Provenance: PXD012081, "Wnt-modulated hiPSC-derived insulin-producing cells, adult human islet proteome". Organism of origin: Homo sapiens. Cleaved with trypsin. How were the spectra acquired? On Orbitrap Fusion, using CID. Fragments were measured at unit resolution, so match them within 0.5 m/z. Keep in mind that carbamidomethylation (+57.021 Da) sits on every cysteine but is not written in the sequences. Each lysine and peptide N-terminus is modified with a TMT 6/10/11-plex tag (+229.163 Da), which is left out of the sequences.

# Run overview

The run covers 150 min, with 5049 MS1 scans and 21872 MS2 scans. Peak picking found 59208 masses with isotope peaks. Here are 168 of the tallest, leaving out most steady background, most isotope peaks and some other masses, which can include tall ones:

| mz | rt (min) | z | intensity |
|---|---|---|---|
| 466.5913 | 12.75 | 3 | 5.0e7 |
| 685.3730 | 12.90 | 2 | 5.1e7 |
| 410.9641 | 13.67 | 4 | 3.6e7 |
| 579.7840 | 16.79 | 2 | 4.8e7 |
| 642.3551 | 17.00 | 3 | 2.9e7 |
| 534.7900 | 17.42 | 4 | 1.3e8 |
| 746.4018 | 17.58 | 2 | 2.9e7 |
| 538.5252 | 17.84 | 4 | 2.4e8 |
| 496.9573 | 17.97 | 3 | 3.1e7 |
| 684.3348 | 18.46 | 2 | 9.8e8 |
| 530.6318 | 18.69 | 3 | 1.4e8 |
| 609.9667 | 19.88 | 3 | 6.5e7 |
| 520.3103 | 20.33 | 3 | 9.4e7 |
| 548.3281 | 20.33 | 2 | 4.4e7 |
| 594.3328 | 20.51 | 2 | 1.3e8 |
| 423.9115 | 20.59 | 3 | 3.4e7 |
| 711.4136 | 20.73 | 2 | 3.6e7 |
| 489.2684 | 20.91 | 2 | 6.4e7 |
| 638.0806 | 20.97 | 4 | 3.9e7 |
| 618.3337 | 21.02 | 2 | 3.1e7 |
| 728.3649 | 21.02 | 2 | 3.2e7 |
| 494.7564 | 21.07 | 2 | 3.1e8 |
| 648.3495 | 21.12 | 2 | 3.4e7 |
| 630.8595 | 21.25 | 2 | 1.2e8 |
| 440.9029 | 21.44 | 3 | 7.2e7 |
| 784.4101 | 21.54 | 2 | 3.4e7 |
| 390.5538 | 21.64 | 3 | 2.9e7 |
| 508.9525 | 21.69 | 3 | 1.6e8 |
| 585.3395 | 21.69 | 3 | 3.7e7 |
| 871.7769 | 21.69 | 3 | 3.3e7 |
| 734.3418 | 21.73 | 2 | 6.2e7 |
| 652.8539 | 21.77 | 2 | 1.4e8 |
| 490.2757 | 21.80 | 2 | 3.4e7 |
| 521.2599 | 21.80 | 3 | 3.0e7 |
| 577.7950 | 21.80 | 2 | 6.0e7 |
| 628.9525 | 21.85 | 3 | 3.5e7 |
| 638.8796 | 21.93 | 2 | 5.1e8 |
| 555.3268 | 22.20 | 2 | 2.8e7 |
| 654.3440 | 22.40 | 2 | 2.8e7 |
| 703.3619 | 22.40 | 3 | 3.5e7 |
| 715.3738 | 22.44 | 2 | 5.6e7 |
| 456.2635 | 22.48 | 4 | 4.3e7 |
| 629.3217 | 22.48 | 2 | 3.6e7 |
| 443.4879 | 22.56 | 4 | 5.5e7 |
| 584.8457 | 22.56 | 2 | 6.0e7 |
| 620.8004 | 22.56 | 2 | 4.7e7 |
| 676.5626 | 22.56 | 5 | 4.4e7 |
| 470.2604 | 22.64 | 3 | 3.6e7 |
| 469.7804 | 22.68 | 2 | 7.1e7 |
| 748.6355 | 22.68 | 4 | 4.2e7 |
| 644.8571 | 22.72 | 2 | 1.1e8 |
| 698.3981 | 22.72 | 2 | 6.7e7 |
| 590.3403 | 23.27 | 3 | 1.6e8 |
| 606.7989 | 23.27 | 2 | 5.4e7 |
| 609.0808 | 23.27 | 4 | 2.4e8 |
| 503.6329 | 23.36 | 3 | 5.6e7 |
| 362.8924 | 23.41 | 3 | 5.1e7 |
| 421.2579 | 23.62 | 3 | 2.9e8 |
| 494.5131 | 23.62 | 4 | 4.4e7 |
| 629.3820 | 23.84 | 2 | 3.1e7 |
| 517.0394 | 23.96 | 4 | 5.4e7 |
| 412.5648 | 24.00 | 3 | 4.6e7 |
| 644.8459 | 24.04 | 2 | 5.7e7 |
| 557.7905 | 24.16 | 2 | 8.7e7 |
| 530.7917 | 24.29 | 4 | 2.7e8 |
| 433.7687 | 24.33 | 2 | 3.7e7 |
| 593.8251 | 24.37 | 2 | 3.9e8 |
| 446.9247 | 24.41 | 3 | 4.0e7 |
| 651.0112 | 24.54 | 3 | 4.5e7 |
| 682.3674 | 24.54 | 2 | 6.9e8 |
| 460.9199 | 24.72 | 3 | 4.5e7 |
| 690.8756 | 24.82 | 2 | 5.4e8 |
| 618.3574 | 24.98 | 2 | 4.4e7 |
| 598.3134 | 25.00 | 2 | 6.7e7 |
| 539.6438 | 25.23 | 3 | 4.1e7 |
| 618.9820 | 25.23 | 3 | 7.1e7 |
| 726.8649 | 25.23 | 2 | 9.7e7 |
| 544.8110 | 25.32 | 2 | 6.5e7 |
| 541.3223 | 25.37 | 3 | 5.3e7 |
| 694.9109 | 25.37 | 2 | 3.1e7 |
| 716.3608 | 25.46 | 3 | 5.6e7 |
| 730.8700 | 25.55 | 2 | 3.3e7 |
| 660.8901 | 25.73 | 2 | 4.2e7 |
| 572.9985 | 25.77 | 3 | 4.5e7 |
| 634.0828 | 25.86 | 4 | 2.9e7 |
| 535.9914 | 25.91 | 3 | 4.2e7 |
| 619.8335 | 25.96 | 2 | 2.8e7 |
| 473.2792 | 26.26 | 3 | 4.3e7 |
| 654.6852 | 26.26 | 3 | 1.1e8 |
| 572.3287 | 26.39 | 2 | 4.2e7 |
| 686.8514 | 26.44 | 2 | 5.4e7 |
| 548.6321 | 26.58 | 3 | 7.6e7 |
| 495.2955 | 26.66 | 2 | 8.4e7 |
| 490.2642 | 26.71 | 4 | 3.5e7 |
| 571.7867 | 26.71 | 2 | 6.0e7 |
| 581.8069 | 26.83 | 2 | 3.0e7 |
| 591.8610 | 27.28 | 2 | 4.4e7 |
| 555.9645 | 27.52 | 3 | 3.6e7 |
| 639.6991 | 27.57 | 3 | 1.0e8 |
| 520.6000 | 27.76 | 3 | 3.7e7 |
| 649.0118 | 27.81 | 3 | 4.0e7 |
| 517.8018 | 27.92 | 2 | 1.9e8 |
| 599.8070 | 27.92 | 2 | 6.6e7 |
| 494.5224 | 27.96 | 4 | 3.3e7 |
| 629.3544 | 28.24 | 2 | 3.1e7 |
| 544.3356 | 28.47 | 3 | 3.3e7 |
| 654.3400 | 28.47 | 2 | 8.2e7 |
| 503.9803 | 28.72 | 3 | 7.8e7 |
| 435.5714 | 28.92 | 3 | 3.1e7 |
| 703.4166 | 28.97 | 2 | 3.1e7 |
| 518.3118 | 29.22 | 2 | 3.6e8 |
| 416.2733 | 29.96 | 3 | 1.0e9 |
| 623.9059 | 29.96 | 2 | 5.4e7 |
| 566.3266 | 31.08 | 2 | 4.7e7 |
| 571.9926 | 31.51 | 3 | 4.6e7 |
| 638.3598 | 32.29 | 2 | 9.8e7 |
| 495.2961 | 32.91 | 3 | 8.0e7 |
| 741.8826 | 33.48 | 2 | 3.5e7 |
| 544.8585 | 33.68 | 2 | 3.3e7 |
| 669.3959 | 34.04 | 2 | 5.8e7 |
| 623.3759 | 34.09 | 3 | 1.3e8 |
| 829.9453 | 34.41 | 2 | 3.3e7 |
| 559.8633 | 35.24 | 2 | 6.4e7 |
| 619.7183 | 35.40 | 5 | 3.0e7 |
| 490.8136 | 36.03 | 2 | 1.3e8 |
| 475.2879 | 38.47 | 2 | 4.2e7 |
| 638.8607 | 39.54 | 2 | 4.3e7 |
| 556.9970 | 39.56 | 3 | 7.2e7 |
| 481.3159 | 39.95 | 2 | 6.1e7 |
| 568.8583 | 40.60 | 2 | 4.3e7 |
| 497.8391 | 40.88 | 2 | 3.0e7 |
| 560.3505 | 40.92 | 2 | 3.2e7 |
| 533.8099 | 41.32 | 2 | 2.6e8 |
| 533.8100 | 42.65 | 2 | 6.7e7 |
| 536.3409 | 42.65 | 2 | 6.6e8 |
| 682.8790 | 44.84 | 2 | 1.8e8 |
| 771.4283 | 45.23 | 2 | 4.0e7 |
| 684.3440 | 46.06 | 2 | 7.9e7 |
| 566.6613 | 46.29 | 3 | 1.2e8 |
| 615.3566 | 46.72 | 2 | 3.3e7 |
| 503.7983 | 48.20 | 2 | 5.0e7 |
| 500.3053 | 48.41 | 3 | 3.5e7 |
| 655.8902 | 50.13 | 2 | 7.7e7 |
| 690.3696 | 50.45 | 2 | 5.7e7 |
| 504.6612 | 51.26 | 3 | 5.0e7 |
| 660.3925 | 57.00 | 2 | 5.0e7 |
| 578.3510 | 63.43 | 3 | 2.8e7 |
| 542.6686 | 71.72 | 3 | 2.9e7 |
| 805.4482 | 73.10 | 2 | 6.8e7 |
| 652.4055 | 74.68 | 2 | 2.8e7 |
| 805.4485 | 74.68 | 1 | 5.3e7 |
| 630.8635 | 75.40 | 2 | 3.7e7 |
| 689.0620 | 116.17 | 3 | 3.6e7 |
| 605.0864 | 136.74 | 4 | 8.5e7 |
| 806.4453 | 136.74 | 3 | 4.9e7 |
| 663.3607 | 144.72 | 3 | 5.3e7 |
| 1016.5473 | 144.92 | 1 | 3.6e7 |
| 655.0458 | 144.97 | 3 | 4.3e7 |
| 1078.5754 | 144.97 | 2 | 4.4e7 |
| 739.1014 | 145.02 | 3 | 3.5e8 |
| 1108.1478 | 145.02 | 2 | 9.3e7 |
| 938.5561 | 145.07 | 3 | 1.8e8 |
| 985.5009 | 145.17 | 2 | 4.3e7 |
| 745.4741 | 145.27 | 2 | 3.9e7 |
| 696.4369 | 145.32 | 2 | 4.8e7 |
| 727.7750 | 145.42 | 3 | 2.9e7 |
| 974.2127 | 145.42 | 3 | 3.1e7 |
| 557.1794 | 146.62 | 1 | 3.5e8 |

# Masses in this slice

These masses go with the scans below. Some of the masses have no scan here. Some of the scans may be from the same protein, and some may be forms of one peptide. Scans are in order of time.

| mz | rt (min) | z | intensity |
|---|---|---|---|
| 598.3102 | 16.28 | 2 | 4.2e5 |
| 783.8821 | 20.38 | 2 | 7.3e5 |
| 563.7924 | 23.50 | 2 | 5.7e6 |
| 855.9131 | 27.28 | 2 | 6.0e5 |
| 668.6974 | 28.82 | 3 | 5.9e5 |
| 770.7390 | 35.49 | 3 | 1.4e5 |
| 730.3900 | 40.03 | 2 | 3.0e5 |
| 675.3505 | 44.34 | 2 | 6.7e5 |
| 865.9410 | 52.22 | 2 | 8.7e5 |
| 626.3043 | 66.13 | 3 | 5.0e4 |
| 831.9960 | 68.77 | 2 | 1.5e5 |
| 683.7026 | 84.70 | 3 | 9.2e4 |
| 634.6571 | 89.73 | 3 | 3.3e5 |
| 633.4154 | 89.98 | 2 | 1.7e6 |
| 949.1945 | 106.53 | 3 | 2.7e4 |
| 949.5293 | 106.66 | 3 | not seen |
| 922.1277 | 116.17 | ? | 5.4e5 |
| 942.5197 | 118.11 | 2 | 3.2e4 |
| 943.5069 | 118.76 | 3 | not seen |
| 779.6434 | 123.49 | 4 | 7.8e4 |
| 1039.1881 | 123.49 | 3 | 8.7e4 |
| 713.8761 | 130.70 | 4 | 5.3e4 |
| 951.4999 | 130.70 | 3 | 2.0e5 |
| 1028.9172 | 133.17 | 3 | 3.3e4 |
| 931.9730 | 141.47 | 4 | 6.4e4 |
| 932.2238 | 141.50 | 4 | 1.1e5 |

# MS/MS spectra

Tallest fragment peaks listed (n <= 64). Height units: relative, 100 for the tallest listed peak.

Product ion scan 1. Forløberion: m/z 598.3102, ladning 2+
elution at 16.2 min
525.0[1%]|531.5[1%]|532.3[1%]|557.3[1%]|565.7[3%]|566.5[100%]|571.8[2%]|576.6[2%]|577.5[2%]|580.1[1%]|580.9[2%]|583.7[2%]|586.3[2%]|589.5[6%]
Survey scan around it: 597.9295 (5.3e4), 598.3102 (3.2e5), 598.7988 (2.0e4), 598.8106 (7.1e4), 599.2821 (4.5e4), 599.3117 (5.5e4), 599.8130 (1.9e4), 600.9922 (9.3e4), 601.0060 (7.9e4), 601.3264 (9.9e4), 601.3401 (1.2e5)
Top candidate: CAAALM[Oxidation]ASR, about even, 60%
Assigned peaks:
ion	m/z
p-H2O^2+	589.5

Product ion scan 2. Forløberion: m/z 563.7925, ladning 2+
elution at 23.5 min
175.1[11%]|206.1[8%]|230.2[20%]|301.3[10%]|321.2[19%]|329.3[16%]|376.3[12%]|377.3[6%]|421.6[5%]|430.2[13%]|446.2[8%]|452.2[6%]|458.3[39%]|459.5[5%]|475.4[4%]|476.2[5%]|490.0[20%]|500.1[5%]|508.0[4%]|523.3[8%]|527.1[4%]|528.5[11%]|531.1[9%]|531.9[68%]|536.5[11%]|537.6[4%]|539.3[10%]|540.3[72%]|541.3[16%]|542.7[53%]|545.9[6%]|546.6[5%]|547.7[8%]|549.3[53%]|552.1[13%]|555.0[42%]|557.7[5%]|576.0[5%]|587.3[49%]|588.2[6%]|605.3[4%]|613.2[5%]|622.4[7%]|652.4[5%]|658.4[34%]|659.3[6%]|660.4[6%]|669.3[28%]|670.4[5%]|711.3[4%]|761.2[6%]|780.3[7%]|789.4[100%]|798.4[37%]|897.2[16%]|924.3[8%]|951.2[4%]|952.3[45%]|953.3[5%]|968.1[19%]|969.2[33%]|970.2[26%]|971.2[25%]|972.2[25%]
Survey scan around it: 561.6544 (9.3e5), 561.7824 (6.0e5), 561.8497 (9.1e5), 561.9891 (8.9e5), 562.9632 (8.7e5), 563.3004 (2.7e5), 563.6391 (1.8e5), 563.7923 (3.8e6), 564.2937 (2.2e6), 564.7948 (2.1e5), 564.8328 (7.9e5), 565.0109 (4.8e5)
Top candidate: VEEAMYR, almost certain, 99%
Assigned peaks:
ion	m/z
y1	175.1
a1	301.3
y2-NH3	321.2
b1	329.3
a2	430.2
y3-NH3	452.2
b2	458.3
b2 isotope	459.5
y4-NH3	523.3
y4	540.3
y4 isotope	541.3
p-H2O^2+	555.0
b3	587.3
b3 isotope	588.2
y5-NH3	652.4
b4	658.4
b4 isotope	659.3
y5	669.3
y5 isotope	670.4
y6-H2O	780.3
b5	789.4
y6	798.4

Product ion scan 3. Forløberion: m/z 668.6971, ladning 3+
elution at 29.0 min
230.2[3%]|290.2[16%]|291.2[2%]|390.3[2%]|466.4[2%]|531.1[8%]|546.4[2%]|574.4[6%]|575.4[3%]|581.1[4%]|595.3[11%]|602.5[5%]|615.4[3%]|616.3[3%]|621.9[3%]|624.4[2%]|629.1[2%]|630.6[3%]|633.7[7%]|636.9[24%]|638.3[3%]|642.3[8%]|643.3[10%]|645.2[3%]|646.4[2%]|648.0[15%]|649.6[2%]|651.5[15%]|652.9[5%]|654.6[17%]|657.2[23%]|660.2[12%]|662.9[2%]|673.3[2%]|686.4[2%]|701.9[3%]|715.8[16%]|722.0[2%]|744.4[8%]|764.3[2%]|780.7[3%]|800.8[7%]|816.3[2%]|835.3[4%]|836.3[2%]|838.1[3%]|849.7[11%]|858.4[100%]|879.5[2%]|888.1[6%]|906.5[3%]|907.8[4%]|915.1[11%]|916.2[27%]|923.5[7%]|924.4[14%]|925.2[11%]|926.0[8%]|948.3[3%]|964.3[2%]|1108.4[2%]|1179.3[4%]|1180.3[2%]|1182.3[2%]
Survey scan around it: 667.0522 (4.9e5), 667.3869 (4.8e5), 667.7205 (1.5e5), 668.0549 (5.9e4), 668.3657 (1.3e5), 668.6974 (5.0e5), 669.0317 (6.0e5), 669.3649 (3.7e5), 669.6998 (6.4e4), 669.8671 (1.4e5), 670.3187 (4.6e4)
Top candidate: TNEKEQLQGLN[Deamidated]DR, highly likely, 95%
Assigned peaks:
ion	m/z
y2	290.2
b3	574.4
b6^2+	595.3
b7-H2O^2+	642.3
b7^2+	651.5
p-H2O^3+	662.9
y10^2+ or b8^2+	715.8
b9^2+	744.4
y11^2+	780.7
b10^2+	800.8
b11^2+	858.4
b12-H2O^2+	906.5

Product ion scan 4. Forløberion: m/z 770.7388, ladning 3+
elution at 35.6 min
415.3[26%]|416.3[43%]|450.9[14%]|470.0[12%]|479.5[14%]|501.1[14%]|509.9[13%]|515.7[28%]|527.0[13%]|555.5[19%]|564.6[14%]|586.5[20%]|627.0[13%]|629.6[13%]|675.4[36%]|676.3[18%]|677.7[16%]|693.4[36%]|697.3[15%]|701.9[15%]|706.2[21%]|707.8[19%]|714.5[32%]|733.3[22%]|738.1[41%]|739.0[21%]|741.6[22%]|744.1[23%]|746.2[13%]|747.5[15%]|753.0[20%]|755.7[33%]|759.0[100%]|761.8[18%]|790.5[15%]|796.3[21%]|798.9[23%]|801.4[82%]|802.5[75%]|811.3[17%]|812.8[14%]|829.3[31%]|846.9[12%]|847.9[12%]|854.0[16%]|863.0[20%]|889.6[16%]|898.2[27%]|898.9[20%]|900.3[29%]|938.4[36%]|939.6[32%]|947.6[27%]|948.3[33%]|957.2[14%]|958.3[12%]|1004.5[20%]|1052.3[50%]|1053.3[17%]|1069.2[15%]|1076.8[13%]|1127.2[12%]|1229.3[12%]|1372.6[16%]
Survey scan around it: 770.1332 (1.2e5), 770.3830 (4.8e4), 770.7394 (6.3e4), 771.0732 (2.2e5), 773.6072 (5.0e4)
Top candidate: ADVGGEAAGTSINHSQAVLQR, almost certain, 99%
Assigned peaks:
ion	m/z
y3 or b2	416.3
y8^2+	470.0
y9^2+	527.0
y5	586.5
y11^2+	627.0
y12^2+	677.7
y13^2+	706.2
y6	714.5
y14^2+	741.6
b14^2+	755.7
b15^2+	798.9
y7	801.4
b7	829.3
b16-H2O^2+	854.0
b16^2+	863.0
b17-H2O^2+ or y18-H2O^2+	889.6
b17^2+ or y18^2+	898.9
y8	938.4
y19^2+ or b18^2+	948.3
b19^2+	1004.5
y9	1052.3
y9 isotope	1053.3
b13	1372.6

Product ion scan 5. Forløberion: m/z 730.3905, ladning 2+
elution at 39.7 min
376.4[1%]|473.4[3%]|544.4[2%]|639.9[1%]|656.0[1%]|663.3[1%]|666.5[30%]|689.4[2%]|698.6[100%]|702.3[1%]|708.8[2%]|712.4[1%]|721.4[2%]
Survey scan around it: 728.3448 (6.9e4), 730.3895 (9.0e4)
Top candidate: M[Oxidation]CSLM[Oxidation]LSK, about even, 60%
Assigned peaks:
ion	m/z
p-H2O^2+	721.4

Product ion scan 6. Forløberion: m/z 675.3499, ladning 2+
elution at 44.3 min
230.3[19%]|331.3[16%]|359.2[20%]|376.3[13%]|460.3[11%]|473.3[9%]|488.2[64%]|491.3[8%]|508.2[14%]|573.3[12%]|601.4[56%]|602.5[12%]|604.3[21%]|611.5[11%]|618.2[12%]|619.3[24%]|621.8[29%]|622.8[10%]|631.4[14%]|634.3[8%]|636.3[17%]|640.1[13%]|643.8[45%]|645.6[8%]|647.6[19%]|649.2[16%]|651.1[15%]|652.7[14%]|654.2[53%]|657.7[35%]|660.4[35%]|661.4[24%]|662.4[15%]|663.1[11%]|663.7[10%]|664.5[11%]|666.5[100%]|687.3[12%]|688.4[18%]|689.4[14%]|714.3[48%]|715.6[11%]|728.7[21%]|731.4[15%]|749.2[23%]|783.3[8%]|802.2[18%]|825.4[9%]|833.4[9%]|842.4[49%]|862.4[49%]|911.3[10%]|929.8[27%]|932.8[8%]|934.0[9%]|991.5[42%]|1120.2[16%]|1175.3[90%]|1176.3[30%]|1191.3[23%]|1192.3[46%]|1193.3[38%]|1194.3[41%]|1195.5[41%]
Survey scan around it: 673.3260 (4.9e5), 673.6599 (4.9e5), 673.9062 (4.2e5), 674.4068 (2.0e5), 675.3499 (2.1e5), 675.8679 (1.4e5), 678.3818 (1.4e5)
Top candidate: EELIQSMDR, almost certain, 99%
Assigned peaks:
ion	m/z
a1	331.3
b1	359.2
a2	460.3
b2	488.2
y4	508.2
a3	573.3
b3	601.4
b3 isotope	602.5
y5-H2O	618.2
y5	636.3
p-H2O^2+	666.5
b4	714.3
y6-H2O	731.4
y6	749.2
b5-NH3	825.4
b5	842.4
y7	862.4
b6-H2O	911.3
y8	991.5
b8	1175.3
b8 isotope	1176.3

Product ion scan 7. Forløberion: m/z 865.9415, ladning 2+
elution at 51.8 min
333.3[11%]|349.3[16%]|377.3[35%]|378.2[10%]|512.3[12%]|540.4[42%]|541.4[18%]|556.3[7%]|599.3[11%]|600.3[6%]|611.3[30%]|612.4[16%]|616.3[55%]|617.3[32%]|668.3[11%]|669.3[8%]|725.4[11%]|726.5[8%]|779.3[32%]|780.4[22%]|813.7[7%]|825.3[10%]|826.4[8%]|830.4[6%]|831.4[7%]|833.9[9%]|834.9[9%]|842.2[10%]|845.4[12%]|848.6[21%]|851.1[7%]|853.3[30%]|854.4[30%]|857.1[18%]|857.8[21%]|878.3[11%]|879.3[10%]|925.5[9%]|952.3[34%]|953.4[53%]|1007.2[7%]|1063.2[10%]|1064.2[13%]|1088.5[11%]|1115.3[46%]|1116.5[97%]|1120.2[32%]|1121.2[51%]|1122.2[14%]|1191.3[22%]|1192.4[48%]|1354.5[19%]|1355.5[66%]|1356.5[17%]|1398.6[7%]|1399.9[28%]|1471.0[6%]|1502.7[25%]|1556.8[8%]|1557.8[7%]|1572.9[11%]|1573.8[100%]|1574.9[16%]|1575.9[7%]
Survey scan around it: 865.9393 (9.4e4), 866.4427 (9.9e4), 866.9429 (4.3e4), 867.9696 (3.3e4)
Top candidate: FYAGGQVYPGEASR, almost certain, 99%
Assigned peaks:
ion	m/z
y3	333.3
a1	349.3
b1	377.3
b1 isotope	378.2
a2	512.3
b2	540.4
b2 isotope	541.4
y6-NH3	599.3
b3	611.3
b3 isotope	612.4
y6	616.3
b4	668.3
b5	725.4
y7	779.3
a6	825.3
b6	853.3
p-H2O^2+	857.1
y8	878.3
b7	952.3
y10	1063.2
b8	1115.3
y11	1120.2
y12	1191.3
y13	1354.5
b11	1398.6
b13	1556.8
b13 isotope	1557.8

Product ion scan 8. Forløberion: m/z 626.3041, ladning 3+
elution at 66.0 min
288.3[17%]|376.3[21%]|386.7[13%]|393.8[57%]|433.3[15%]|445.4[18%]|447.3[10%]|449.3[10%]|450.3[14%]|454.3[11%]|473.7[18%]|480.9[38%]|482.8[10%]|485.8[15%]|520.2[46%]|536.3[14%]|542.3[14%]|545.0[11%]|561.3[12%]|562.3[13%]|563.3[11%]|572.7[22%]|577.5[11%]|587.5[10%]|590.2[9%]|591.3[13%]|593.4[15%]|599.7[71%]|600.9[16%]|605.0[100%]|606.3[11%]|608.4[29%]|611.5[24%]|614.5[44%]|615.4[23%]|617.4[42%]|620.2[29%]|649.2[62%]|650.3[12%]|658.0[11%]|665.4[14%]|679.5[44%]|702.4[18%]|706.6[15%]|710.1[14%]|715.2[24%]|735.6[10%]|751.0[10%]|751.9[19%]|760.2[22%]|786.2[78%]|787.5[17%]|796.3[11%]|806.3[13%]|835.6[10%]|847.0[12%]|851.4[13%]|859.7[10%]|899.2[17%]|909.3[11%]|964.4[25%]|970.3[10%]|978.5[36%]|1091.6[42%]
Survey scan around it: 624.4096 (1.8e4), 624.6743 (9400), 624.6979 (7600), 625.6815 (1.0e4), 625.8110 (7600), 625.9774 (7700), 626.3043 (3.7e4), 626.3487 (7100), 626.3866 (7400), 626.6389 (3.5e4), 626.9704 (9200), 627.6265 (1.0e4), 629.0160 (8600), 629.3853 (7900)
Top candidate: DFAGWTALHEACNR, almost certain, 99%
Assigned peaks:
ion	m/z
y6^2+	393.8
y3	449.3
y7^2+	450.3
b7-H2O^2+	480.9
y8^2+	485.8
y4	520.2
y9^2+	536.3
b9^2+	614.5
b4	620.2
y5	649.2
y5 isotope	650.3
y11^2+	658.0
b10^2+	679.5
b11^2+	715.2
y6	786.2
b5	806.3
y7	899.2
y8	970.3
b7	978.5
b8	1091.6

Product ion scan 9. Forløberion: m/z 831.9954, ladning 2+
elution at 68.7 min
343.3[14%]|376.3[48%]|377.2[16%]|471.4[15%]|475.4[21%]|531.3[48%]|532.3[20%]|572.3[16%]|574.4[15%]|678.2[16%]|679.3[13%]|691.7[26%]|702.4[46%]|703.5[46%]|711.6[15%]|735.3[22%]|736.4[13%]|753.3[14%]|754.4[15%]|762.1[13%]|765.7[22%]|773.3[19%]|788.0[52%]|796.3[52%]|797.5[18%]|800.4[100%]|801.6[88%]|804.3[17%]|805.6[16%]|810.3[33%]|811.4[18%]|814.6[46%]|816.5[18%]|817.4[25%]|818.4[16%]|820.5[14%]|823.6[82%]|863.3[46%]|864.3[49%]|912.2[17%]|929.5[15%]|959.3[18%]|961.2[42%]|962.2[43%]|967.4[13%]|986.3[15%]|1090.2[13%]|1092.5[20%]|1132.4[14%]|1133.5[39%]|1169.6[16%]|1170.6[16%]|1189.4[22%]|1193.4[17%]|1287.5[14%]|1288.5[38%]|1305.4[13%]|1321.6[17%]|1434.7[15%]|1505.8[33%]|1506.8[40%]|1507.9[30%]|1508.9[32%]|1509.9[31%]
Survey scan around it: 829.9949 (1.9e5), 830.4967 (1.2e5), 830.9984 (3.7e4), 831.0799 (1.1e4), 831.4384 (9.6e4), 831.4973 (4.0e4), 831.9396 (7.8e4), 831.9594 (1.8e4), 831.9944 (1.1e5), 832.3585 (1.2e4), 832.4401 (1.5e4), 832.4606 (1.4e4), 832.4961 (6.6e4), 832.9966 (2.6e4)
Top candidate: LQTYQPEVVK, almost certain, 99%
Assigned peaks:
ion	m/z
b1	343.3
y1	376.3
y1 isotope	377.2
b2	471.4
y2	475.4
b3	572.3
y3	574.4
b4	735.3
b4 isotope	736.4
y5	800.4
b5	863.3
b9	1287.5

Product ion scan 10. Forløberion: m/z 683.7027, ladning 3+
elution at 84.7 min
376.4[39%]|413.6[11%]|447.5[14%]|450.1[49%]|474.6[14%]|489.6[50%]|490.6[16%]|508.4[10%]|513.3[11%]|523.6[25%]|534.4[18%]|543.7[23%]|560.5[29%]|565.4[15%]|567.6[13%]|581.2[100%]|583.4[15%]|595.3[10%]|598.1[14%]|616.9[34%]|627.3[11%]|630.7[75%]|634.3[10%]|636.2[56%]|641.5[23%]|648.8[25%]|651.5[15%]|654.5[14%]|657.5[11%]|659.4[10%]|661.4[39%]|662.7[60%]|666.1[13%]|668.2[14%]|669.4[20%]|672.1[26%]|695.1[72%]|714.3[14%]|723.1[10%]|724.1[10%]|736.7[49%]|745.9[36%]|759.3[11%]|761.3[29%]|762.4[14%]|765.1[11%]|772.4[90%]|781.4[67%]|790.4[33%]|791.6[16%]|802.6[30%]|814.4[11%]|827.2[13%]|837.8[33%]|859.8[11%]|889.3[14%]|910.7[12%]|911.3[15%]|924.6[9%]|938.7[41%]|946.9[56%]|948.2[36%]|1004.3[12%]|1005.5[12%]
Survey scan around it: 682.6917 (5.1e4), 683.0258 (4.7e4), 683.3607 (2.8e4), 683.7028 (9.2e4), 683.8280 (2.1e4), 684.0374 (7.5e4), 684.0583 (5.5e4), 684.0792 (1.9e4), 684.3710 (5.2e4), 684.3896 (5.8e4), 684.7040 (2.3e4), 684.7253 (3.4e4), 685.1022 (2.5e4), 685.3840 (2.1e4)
Top candidate: SESEVHFDVETAIK, almost certain, 99%
Assigned peaks:
ion	m/z
y1	376.4
b6^2+	450.1
y2	489.6
y2 isotope	490.6
b7^2+	523.6
y3	560.5
b8^2+	581.2
b9^2+	630.7
y4	661.4
y11^2+	759.3
y5	790.4
y12^2+	802.6
b13^2+	837.8

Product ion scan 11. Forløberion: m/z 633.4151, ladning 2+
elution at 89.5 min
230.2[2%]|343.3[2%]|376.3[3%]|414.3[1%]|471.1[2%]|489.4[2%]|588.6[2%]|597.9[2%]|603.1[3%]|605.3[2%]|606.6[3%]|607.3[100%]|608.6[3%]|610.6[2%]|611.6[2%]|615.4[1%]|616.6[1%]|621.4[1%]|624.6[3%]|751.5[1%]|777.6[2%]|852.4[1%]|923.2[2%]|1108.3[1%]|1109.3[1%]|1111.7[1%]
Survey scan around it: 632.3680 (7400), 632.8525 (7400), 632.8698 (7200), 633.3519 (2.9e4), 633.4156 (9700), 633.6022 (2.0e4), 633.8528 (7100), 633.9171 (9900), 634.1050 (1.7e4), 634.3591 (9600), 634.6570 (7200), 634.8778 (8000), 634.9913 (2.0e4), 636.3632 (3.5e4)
Top candidate: LATYVLK, highly likely, 90%
Assigned peaks:
ion	m/z
y1	376.3
p-H2O^2+	624.6

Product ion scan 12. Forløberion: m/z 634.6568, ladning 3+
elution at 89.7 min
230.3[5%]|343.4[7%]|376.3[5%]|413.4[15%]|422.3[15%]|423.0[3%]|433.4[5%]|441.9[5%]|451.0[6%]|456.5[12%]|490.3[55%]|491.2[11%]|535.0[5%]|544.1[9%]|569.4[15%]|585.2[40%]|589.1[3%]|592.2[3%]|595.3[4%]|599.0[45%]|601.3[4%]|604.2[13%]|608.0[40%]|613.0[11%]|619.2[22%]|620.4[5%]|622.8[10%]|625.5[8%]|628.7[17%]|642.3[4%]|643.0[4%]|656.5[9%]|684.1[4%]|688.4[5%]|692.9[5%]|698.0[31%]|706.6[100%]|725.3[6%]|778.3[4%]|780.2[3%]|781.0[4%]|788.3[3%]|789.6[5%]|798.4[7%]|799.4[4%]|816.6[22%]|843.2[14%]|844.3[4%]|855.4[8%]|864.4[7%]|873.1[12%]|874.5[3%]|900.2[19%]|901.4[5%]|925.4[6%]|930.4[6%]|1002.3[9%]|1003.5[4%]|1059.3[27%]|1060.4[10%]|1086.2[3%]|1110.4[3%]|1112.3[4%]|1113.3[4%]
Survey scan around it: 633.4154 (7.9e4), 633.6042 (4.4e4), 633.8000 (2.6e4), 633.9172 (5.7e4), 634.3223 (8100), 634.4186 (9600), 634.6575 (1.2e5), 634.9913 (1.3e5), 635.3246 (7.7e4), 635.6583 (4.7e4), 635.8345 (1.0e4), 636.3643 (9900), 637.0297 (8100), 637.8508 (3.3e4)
Top candidate: LLISCWGHSEPSMR, almost certain, 99%
Assigned peaks:
ion	m/z
b1	343.4
y7-H2O^2+	413.4
y7^2+	422.3
y8^2+	451.0
b2	456.5
y4	490.3
y4 isotope	491.2
y9^2+	544.1
b3	569.4
b8^2+	599.0
y5-H2O	601.3
y5	619.2
y5 isotope	620.4
b9^2+	642.3
b4	656.5
y6-H2O	688.4
b10-H2O^2+	698.0
y6 or b10^2+	706.6
b5	816.6
y7	843.2
y7 isotope	844.3
b13^2+	864.4
y8	900.2
y8 isotope	901.4
b6	1002.3
b6 isotope	1003.5

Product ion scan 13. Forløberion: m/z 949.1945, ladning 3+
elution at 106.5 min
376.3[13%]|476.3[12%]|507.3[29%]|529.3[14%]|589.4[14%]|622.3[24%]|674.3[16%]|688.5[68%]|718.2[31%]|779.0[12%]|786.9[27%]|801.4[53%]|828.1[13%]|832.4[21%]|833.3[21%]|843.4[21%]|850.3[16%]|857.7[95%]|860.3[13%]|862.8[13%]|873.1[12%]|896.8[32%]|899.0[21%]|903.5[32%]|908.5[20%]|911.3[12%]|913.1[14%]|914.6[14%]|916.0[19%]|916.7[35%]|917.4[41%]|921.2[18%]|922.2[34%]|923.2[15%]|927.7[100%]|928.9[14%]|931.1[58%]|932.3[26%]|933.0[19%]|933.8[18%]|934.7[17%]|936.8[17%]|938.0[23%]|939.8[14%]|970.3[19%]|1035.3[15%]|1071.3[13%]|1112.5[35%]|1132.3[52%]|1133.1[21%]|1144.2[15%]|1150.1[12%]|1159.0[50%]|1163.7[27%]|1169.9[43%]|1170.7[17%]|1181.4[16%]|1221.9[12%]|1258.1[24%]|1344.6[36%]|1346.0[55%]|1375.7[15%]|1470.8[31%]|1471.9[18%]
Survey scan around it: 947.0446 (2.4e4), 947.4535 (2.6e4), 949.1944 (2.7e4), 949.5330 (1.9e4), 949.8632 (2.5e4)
Top candidate: QNSTSLTGKPGALPANLDDMK, almost certain, 99%
Assigned peaks:
ion	m/z
y1	376.3
y2	507.3
y3	622.3
b9^2+	688.5
b12^2+	801.4
y5-H2O or a6	832.4
y5-NH3	833.3
b6-NH3	843.4
y5	850.3
b13^2+	857.7
b6	860.3
y13^2+	914.6
y7	1035.3
b18^2+	1112.5
y8	1132.3
y8 isotope	1133.1
y18^2+	1144.2
b19^2+	1169.9
b9	1375.7
y12	1470.8
y12 isotope	1471.9

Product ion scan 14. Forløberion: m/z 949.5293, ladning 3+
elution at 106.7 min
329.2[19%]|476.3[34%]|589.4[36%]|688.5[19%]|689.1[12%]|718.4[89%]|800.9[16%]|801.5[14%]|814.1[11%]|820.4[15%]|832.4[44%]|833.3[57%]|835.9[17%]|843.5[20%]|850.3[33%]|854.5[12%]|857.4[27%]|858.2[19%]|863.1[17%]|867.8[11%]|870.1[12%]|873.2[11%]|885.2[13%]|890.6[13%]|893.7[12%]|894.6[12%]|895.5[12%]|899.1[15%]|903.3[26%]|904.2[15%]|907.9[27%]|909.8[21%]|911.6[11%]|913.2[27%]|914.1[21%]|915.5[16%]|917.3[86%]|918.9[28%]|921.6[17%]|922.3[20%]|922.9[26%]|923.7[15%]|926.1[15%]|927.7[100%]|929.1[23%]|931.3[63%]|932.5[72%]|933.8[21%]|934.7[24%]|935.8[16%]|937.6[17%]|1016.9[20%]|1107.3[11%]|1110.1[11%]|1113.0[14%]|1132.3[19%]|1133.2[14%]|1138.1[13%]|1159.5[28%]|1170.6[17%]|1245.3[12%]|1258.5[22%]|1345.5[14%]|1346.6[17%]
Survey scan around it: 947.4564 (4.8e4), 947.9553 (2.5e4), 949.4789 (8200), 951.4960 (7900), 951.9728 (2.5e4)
Top candidate: unidentified

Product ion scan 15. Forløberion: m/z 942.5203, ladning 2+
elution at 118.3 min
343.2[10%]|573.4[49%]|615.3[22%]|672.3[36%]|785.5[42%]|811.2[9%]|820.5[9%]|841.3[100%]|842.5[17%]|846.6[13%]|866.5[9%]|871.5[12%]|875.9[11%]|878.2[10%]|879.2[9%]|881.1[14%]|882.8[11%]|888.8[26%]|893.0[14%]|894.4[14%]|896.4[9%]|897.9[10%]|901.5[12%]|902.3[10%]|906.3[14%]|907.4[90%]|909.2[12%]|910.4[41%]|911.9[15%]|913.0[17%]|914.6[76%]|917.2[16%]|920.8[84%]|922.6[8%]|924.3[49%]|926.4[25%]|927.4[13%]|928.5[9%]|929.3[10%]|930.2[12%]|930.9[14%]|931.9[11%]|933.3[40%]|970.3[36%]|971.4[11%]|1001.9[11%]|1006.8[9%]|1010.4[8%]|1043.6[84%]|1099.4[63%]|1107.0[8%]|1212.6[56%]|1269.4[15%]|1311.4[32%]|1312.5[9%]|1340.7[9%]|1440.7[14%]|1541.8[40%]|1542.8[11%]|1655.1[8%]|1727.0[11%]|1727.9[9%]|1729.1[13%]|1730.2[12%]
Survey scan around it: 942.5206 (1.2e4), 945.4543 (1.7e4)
Top candidate: LTEVLEEPEAAGGIAR, almost certain, 99%
Assigned peaks:
ion	m/z
b1	343.2
b3	573.4
y7	615.3
b4	672.3
b5	785.5
y9	841.3
y9 isotope	842.5
b6-H2O	896.4
b6	914.6
p-H2O^2+	933.3
y10	970.3
y10 isotope	971.4
b7	1043.6
y11	1099.4
y12	1212.6
y13	1311.4
y13 isotope	1312.5
b10	1340.7
y14	1440.7
y15	1541.8
y15 isotope	1542.8

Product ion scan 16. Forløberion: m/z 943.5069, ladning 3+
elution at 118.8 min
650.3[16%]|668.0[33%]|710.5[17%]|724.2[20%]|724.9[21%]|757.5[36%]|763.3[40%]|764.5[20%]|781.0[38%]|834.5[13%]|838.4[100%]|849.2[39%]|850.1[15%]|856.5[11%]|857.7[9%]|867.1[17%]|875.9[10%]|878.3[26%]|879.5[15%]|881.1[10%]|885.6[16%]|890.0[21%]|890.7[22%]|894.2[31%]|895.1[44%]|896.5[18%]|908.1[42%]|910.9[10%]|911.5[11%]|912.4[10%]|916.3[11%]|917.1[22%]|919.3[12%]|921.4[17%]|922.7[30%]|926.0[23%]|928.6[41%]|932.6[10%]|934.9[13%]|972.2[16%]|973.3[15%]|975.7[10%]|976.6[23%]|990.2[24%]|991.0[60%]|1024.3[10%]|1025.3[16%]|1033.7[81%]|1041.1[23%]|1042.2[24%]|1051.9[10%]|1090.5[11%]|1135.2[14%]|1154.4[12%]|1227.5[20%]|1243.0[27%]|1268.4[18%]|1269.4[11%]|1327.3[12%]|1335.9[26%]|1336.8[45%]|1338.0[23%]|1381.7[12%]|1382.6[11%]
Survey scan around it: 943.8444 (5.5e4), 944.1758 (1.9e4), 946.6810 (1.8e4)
Top candidate: DSQSSDKQILNIYDLCNK, almost certain, 99%
Assigned peaks:
ion	m/z
y3	650.3
b8^2+	668.0
b9^2+	724.2
y4	763.3
y4 isotope	764.5
b10^2+	781.0
b11^2+	838.4
b6	849.2
b6 isotope	850.1
y5	878.3
b12^2+	894.2
y12^2+	991.0
b14^2+	1033.7
y15^2+	1135.2
y7	1154.4
y8	1268.4
y8 isotope	1269.4
y9	1381.7
y9 isotope	1382.6

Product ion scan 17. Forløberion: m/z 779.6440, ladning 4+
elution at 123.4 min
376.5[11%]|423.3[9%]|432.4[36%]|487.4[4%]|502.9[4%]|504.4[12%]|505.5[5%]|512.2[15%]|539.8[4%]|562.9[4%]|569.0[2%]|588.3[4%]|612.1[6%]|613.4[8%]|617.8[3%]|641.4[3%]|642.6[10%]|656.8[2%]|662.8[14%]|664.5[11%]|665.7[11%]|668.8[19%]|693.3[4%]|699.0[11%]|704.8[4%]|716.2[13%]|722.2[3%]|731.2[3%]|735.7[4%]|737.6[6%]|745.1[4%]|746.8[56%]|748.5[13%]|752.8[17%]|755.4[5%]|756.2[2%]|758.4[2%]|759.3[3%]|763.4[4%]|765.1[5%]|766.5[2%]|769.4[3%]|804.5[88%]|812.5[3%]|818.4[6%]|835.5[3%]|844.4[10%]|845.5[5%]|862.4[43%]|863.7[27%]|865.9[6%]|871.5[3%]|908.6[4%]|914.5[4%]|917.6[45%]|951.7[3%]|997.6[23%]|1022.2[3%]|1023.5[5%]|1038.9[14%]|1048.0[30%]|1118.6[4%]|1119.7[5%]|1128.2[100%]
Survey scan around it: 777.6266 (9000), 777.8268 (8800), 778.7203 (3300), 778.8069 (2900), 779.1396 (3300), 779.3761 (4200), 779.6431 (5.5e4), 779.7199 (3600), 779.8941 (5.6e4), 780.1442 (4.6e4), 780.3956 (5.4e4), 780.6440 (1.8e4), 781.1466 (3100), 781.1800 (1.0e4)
Top candidate: VFEKDFGPIDPECTCPTCQK, almost certain, 99%
Assigned peaks:
ion	m/z
y1	376.5
y2-NH3	487.4
y2	504.4
y2 isotope	505.5
y8^2+	642.6
y3	664.5
b9^2+	746.8
y4-NH3	748.5
y10^2+	755.4
y5-H2O or b11-NH3^2+	844.4
y5	862.4
b14-H2O^2+	1038.9

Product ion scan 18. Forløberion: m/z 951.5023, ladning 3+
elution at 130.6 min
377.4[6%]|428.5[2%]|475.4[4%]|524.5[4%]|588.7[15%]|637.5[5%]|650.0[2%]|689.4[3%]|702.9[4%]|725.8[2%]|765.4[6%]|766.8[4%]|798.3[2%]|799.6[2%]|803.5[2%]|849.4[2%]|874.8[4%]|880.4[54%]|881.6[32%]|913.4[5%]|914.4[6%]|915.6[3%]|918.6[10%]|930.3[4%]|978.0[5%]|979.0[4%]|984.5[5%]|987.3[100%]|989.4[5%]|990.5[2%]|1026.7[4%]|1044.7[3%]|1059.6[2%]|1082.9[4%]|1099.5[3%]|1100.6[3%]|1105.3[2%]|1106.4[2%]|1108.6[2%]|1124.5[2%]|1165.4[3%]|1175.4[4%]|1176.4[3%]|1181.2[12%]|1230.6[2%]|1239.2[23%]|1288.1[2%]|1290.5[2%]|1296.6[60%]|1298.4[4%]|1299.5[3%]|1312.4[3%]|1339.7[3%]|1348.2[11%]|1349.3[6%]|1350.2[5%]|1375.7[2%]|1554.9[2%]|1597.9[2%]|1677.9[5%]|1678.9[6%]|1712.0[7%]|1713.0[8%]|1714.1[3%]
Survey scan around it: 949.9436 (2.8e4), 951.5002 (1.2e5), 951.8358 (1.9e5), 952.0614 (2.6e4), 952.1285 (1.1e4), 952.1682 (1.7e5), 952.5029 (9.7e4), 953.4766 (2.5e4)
Top candidate: FFLQDPQSQELDVQVKDDSR, almost certain, 99%
Assigned peaks:
ion	m/z
b2	524.5
y8^2+	588.7
b3	637.5
b4	765.4
y5	849.4
y13^2+	874.8
b5 or b13-H2O^2+	880.4
y15^2+	987.3
y16^2+	1044.7
y17^2+	1108.6
y18^2+	1165.4
b16^2+	1181.2
b18^2+	1296.6
b12	1677.9
b12 isotope	1678.9

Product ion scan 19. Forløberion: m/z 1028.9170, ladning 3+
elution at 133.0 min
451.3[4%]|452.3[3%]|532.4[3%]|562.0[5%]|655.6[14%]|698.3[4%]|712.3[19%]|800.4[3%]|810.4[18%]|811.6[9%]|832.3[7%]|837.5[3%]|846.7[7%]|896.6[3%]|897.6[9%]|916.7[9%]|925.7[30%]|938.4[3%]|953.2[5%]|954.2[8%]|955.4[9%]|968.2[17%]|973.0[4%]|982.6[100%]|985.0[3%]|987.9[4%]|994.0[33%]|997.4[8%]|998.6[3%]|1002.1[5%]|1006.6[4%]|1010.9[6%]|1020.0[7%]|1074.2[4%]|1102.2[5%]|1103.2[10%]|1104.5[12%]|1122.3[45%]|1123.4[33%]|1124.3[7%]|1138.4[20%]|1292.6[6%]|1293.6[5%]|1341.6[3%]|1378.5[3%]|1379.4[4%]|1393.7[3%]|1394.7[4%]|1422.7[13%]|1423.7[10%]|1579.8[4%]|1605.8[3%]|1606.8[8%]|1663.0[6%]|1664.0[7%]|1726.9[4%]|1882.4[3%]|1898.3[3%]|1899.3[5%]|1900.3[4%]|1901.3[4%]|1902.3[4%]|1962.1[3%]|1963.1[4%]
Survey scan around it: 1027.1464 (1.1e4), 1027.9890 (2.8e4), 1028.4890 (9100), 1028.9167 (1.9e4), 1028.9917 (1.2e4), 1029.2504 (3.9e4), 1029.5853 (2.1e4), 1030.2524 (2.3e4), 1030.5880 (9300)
Top candidate: RPASTAGLPTAGLPTATGLPSGAPPGVATIR, highly likely, 90%
Assigned peaks:
ion	m/z
y12^2+	562.0
b12^2+	655.6
b13^2+	712.3
y8	810.4
y8 isotope	811.6
b16-H2O^2+	837.5
b16^2+	846.7
b18-H2O^2+ or y20^2+	916.7
b18^2+	925.7
y10	938.4
a8	955.4
b19-H2O^2+	973.0
y22-H2O^2+	994.0
b21^2+	1074.2
y12-H2O	1104.5
y12	1122.3
y12 isotope	1123.4
b23^2+	1138.4
y15	1393.7
a13	1394.7
b13	1422.7
b13 isotope	1423.7
y18	1663.0
b19	1963.1

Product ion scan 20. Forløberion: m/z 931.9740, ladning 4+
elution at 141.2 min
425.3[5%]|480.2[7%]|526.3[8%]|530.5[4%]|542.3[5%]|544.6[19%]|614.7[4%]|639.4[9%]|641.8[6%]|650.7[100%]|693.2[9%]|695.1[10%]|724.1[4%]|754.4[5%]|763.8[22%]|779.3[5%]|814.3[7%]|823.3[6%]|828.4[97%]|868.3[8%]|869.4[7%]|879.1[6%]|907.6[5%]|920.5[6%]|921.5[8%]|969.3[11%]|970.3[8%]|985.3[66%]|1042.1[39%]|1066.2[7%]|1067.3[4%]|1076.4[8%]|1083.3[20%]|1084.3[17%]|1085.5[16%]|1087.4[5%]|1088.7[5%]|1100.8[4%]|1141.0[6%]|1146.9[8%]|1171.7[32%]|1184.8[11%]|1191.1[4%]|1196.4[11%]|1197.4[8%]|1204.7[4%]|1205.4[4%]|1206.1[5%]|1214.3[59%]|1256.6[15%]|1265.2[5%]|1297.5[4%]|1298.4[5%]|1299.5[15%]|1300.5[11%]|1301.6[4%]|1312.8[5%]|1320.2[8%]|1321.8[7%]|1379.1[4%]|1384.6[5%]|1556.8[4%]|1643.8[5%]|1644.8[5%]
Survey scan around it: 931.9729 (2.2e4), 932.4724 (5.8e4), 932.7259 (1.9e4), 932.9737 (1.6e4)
Top candidate: IKEEEPDPEEWQLSGDSTLNTNDLTHLR, almost certain, 99%
Assigned peaks:
ion	m/z
y4	526.3
b5^2+	544.6
y5	639.4
b7^2+	650.7
y12^2+	693.2
y6	754.4
b9^2+	763.8
b10^2+	828.4
y7	868.3
y8	969.3
y8 isotope	970.3
b12^2+	985.3
b14-NH3^2+ or b14-H2O^2+	1076.4
y9	1083.3
y9 isotope	1084.3
b5	1087.4
y10	1196.4
y10 isotope	1197.4
b17^2+	1214.3
b18-NH3^2+ or b18-H2O^2+	1256.6
b18^2+	1265.2
y11	1297.5
b7	1299.5
b7 isotope	1300.5
b19^2+	1321.8
y12	1384.6
y15	1643.8
y15 isotope	1644.8

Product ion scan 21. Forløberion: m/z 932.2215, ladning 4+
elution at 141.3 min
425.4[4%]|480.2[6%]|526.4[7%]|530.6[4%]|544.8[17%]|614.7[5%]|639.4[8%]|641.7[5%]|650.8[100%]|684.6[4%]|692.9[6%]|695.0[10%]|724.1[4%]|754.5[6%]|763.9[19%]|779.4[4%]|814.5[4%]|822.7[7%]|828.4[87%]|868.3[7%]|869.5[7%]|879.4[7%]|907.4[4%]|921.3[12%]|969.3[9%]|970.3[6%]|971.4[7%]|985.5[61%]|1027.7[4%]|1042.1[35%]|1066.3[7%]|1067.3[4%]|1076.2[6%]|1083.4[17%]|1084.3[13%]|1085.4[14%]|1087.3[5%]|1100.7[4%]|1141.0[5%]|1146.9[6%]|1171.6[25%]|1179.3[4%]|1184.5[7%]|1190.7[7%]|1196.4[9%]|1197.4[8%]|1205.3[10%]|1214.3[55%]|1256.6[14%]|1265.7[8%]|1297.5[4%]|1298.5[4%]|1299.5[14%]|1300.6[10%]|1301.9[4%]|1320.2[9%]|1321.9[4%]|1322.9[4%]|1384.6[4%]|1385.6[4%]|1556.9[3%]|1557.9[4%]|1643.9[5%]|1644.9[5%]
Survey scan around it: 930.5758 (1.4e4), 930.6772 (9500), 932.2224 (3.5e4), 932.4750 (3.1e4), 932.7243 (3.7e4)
Top candidate: no peptide assigned

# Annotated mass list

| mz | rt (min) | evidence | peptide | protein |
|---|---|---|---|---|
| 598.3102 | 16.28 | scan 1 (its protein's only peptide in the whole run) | CAAALM[Oxidation]ASR (uncertain) | LRRC41, if the peptide is right (rests on one peptide) |
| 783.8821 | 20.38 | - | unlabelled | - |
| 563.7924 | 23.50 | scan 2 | VEEAMYR | QTRT1 |
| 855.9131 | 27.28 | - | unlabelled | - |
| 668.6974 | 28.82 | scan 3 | TNEKEQLQGLN[Deamidated]DR | INA |
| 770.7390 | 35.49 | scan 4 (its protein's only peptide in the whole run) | ADVGGEAAGTSINHSQAVLQR | BTBD17 (rests on one peptide) |
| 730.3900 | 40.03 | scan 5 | M[Oxidation]CSLM[Oxidation]LSK (uncertain) | EIF4G2, if the peptide is right |
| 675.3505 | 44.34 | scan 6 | EELIQSMDR | NCOR1 |
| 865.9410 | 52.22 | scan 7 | FYAGGQVYPGEASR | PRDX4 |
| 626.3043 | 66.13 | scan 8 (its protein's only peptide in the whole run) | DFAGWTALHEACNR | ANKRD11 (rests on one peptide) |
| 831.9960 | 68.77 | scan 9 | LQTYQPEVVK | NCOR1 |
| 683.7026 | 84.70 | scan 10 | SESEVHFDVETAIK | VPS11 |
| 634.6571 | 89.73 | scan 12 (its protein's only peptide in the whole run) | LLISCWGHSEPSMR | PLD3 (rests on one peptide) |
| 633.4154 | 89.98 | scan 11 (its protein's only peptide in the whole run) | LATYVLK | DYNC2H1 (rests on one peptide) |
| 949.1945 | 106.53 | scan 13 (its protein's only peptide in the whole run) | QNSTSLTGKPGALPANLDDMK | MRTFA (rests on one peptide) |
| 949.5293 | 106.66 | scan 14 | unlabelled | - |
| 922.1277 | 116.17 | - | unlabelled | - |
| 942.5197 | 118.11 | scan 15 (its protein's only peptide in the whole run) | LTEVLEEPEAAGGIAR | WFIKKN1 (rests on one peptide) |
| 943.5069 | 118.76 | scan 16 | DSQSSDKQILNIYDLCNK | VPS11 |
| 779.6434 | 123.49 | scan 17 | VFEKDFGPIDPECTCPTCQK | QTRT1 |
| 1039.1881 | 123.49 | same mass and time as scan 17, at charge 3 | VFEKDFGPIDPECTCPTCQK | QTRT1 |
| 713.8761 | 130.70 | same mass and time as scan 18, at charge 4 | FFLQDPQSQELDVQVKDDSR | ESYT1 |
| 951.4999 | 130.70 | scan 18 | FFLQDPQSQELDVQVKDDSR | ESYT1 |
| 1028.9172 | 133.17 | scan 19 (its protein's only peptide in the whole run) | RPASTAGLPTAGLPTATGLPSGAPPGVATIR | MTSS2 (rests on one peptide) |
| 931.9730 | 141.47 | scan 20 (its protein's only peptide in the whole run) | IKEEEPDPEEWQLSGDSTLNTNDLTHLR | SP3 (rests on one peptide) |
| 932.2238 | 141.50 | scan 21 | unlabelled | - |

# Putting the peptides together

- Scans 2 and 17: 2 peptides of Queuine tRNA-ribosyltransferase catalytic subunit 1 (QTRT1, Q9BXR0). These scans cover residues 171-177 and 305-324 of its 403 residues.
- Scans 6 and 9: 2 peptides of Nuclear receptor corepressor 1 (NCOR1, O75376). These scans cover residues 179-187 and 1989-1998 of its 2440 residues.
- Scans 10 and 16: 2 peptides of Vacuolar protein sorting-associated protein 11 homolog (VPS11, Q9H270). These scans cover residues 302-319 and 478-491 of its 941 residues.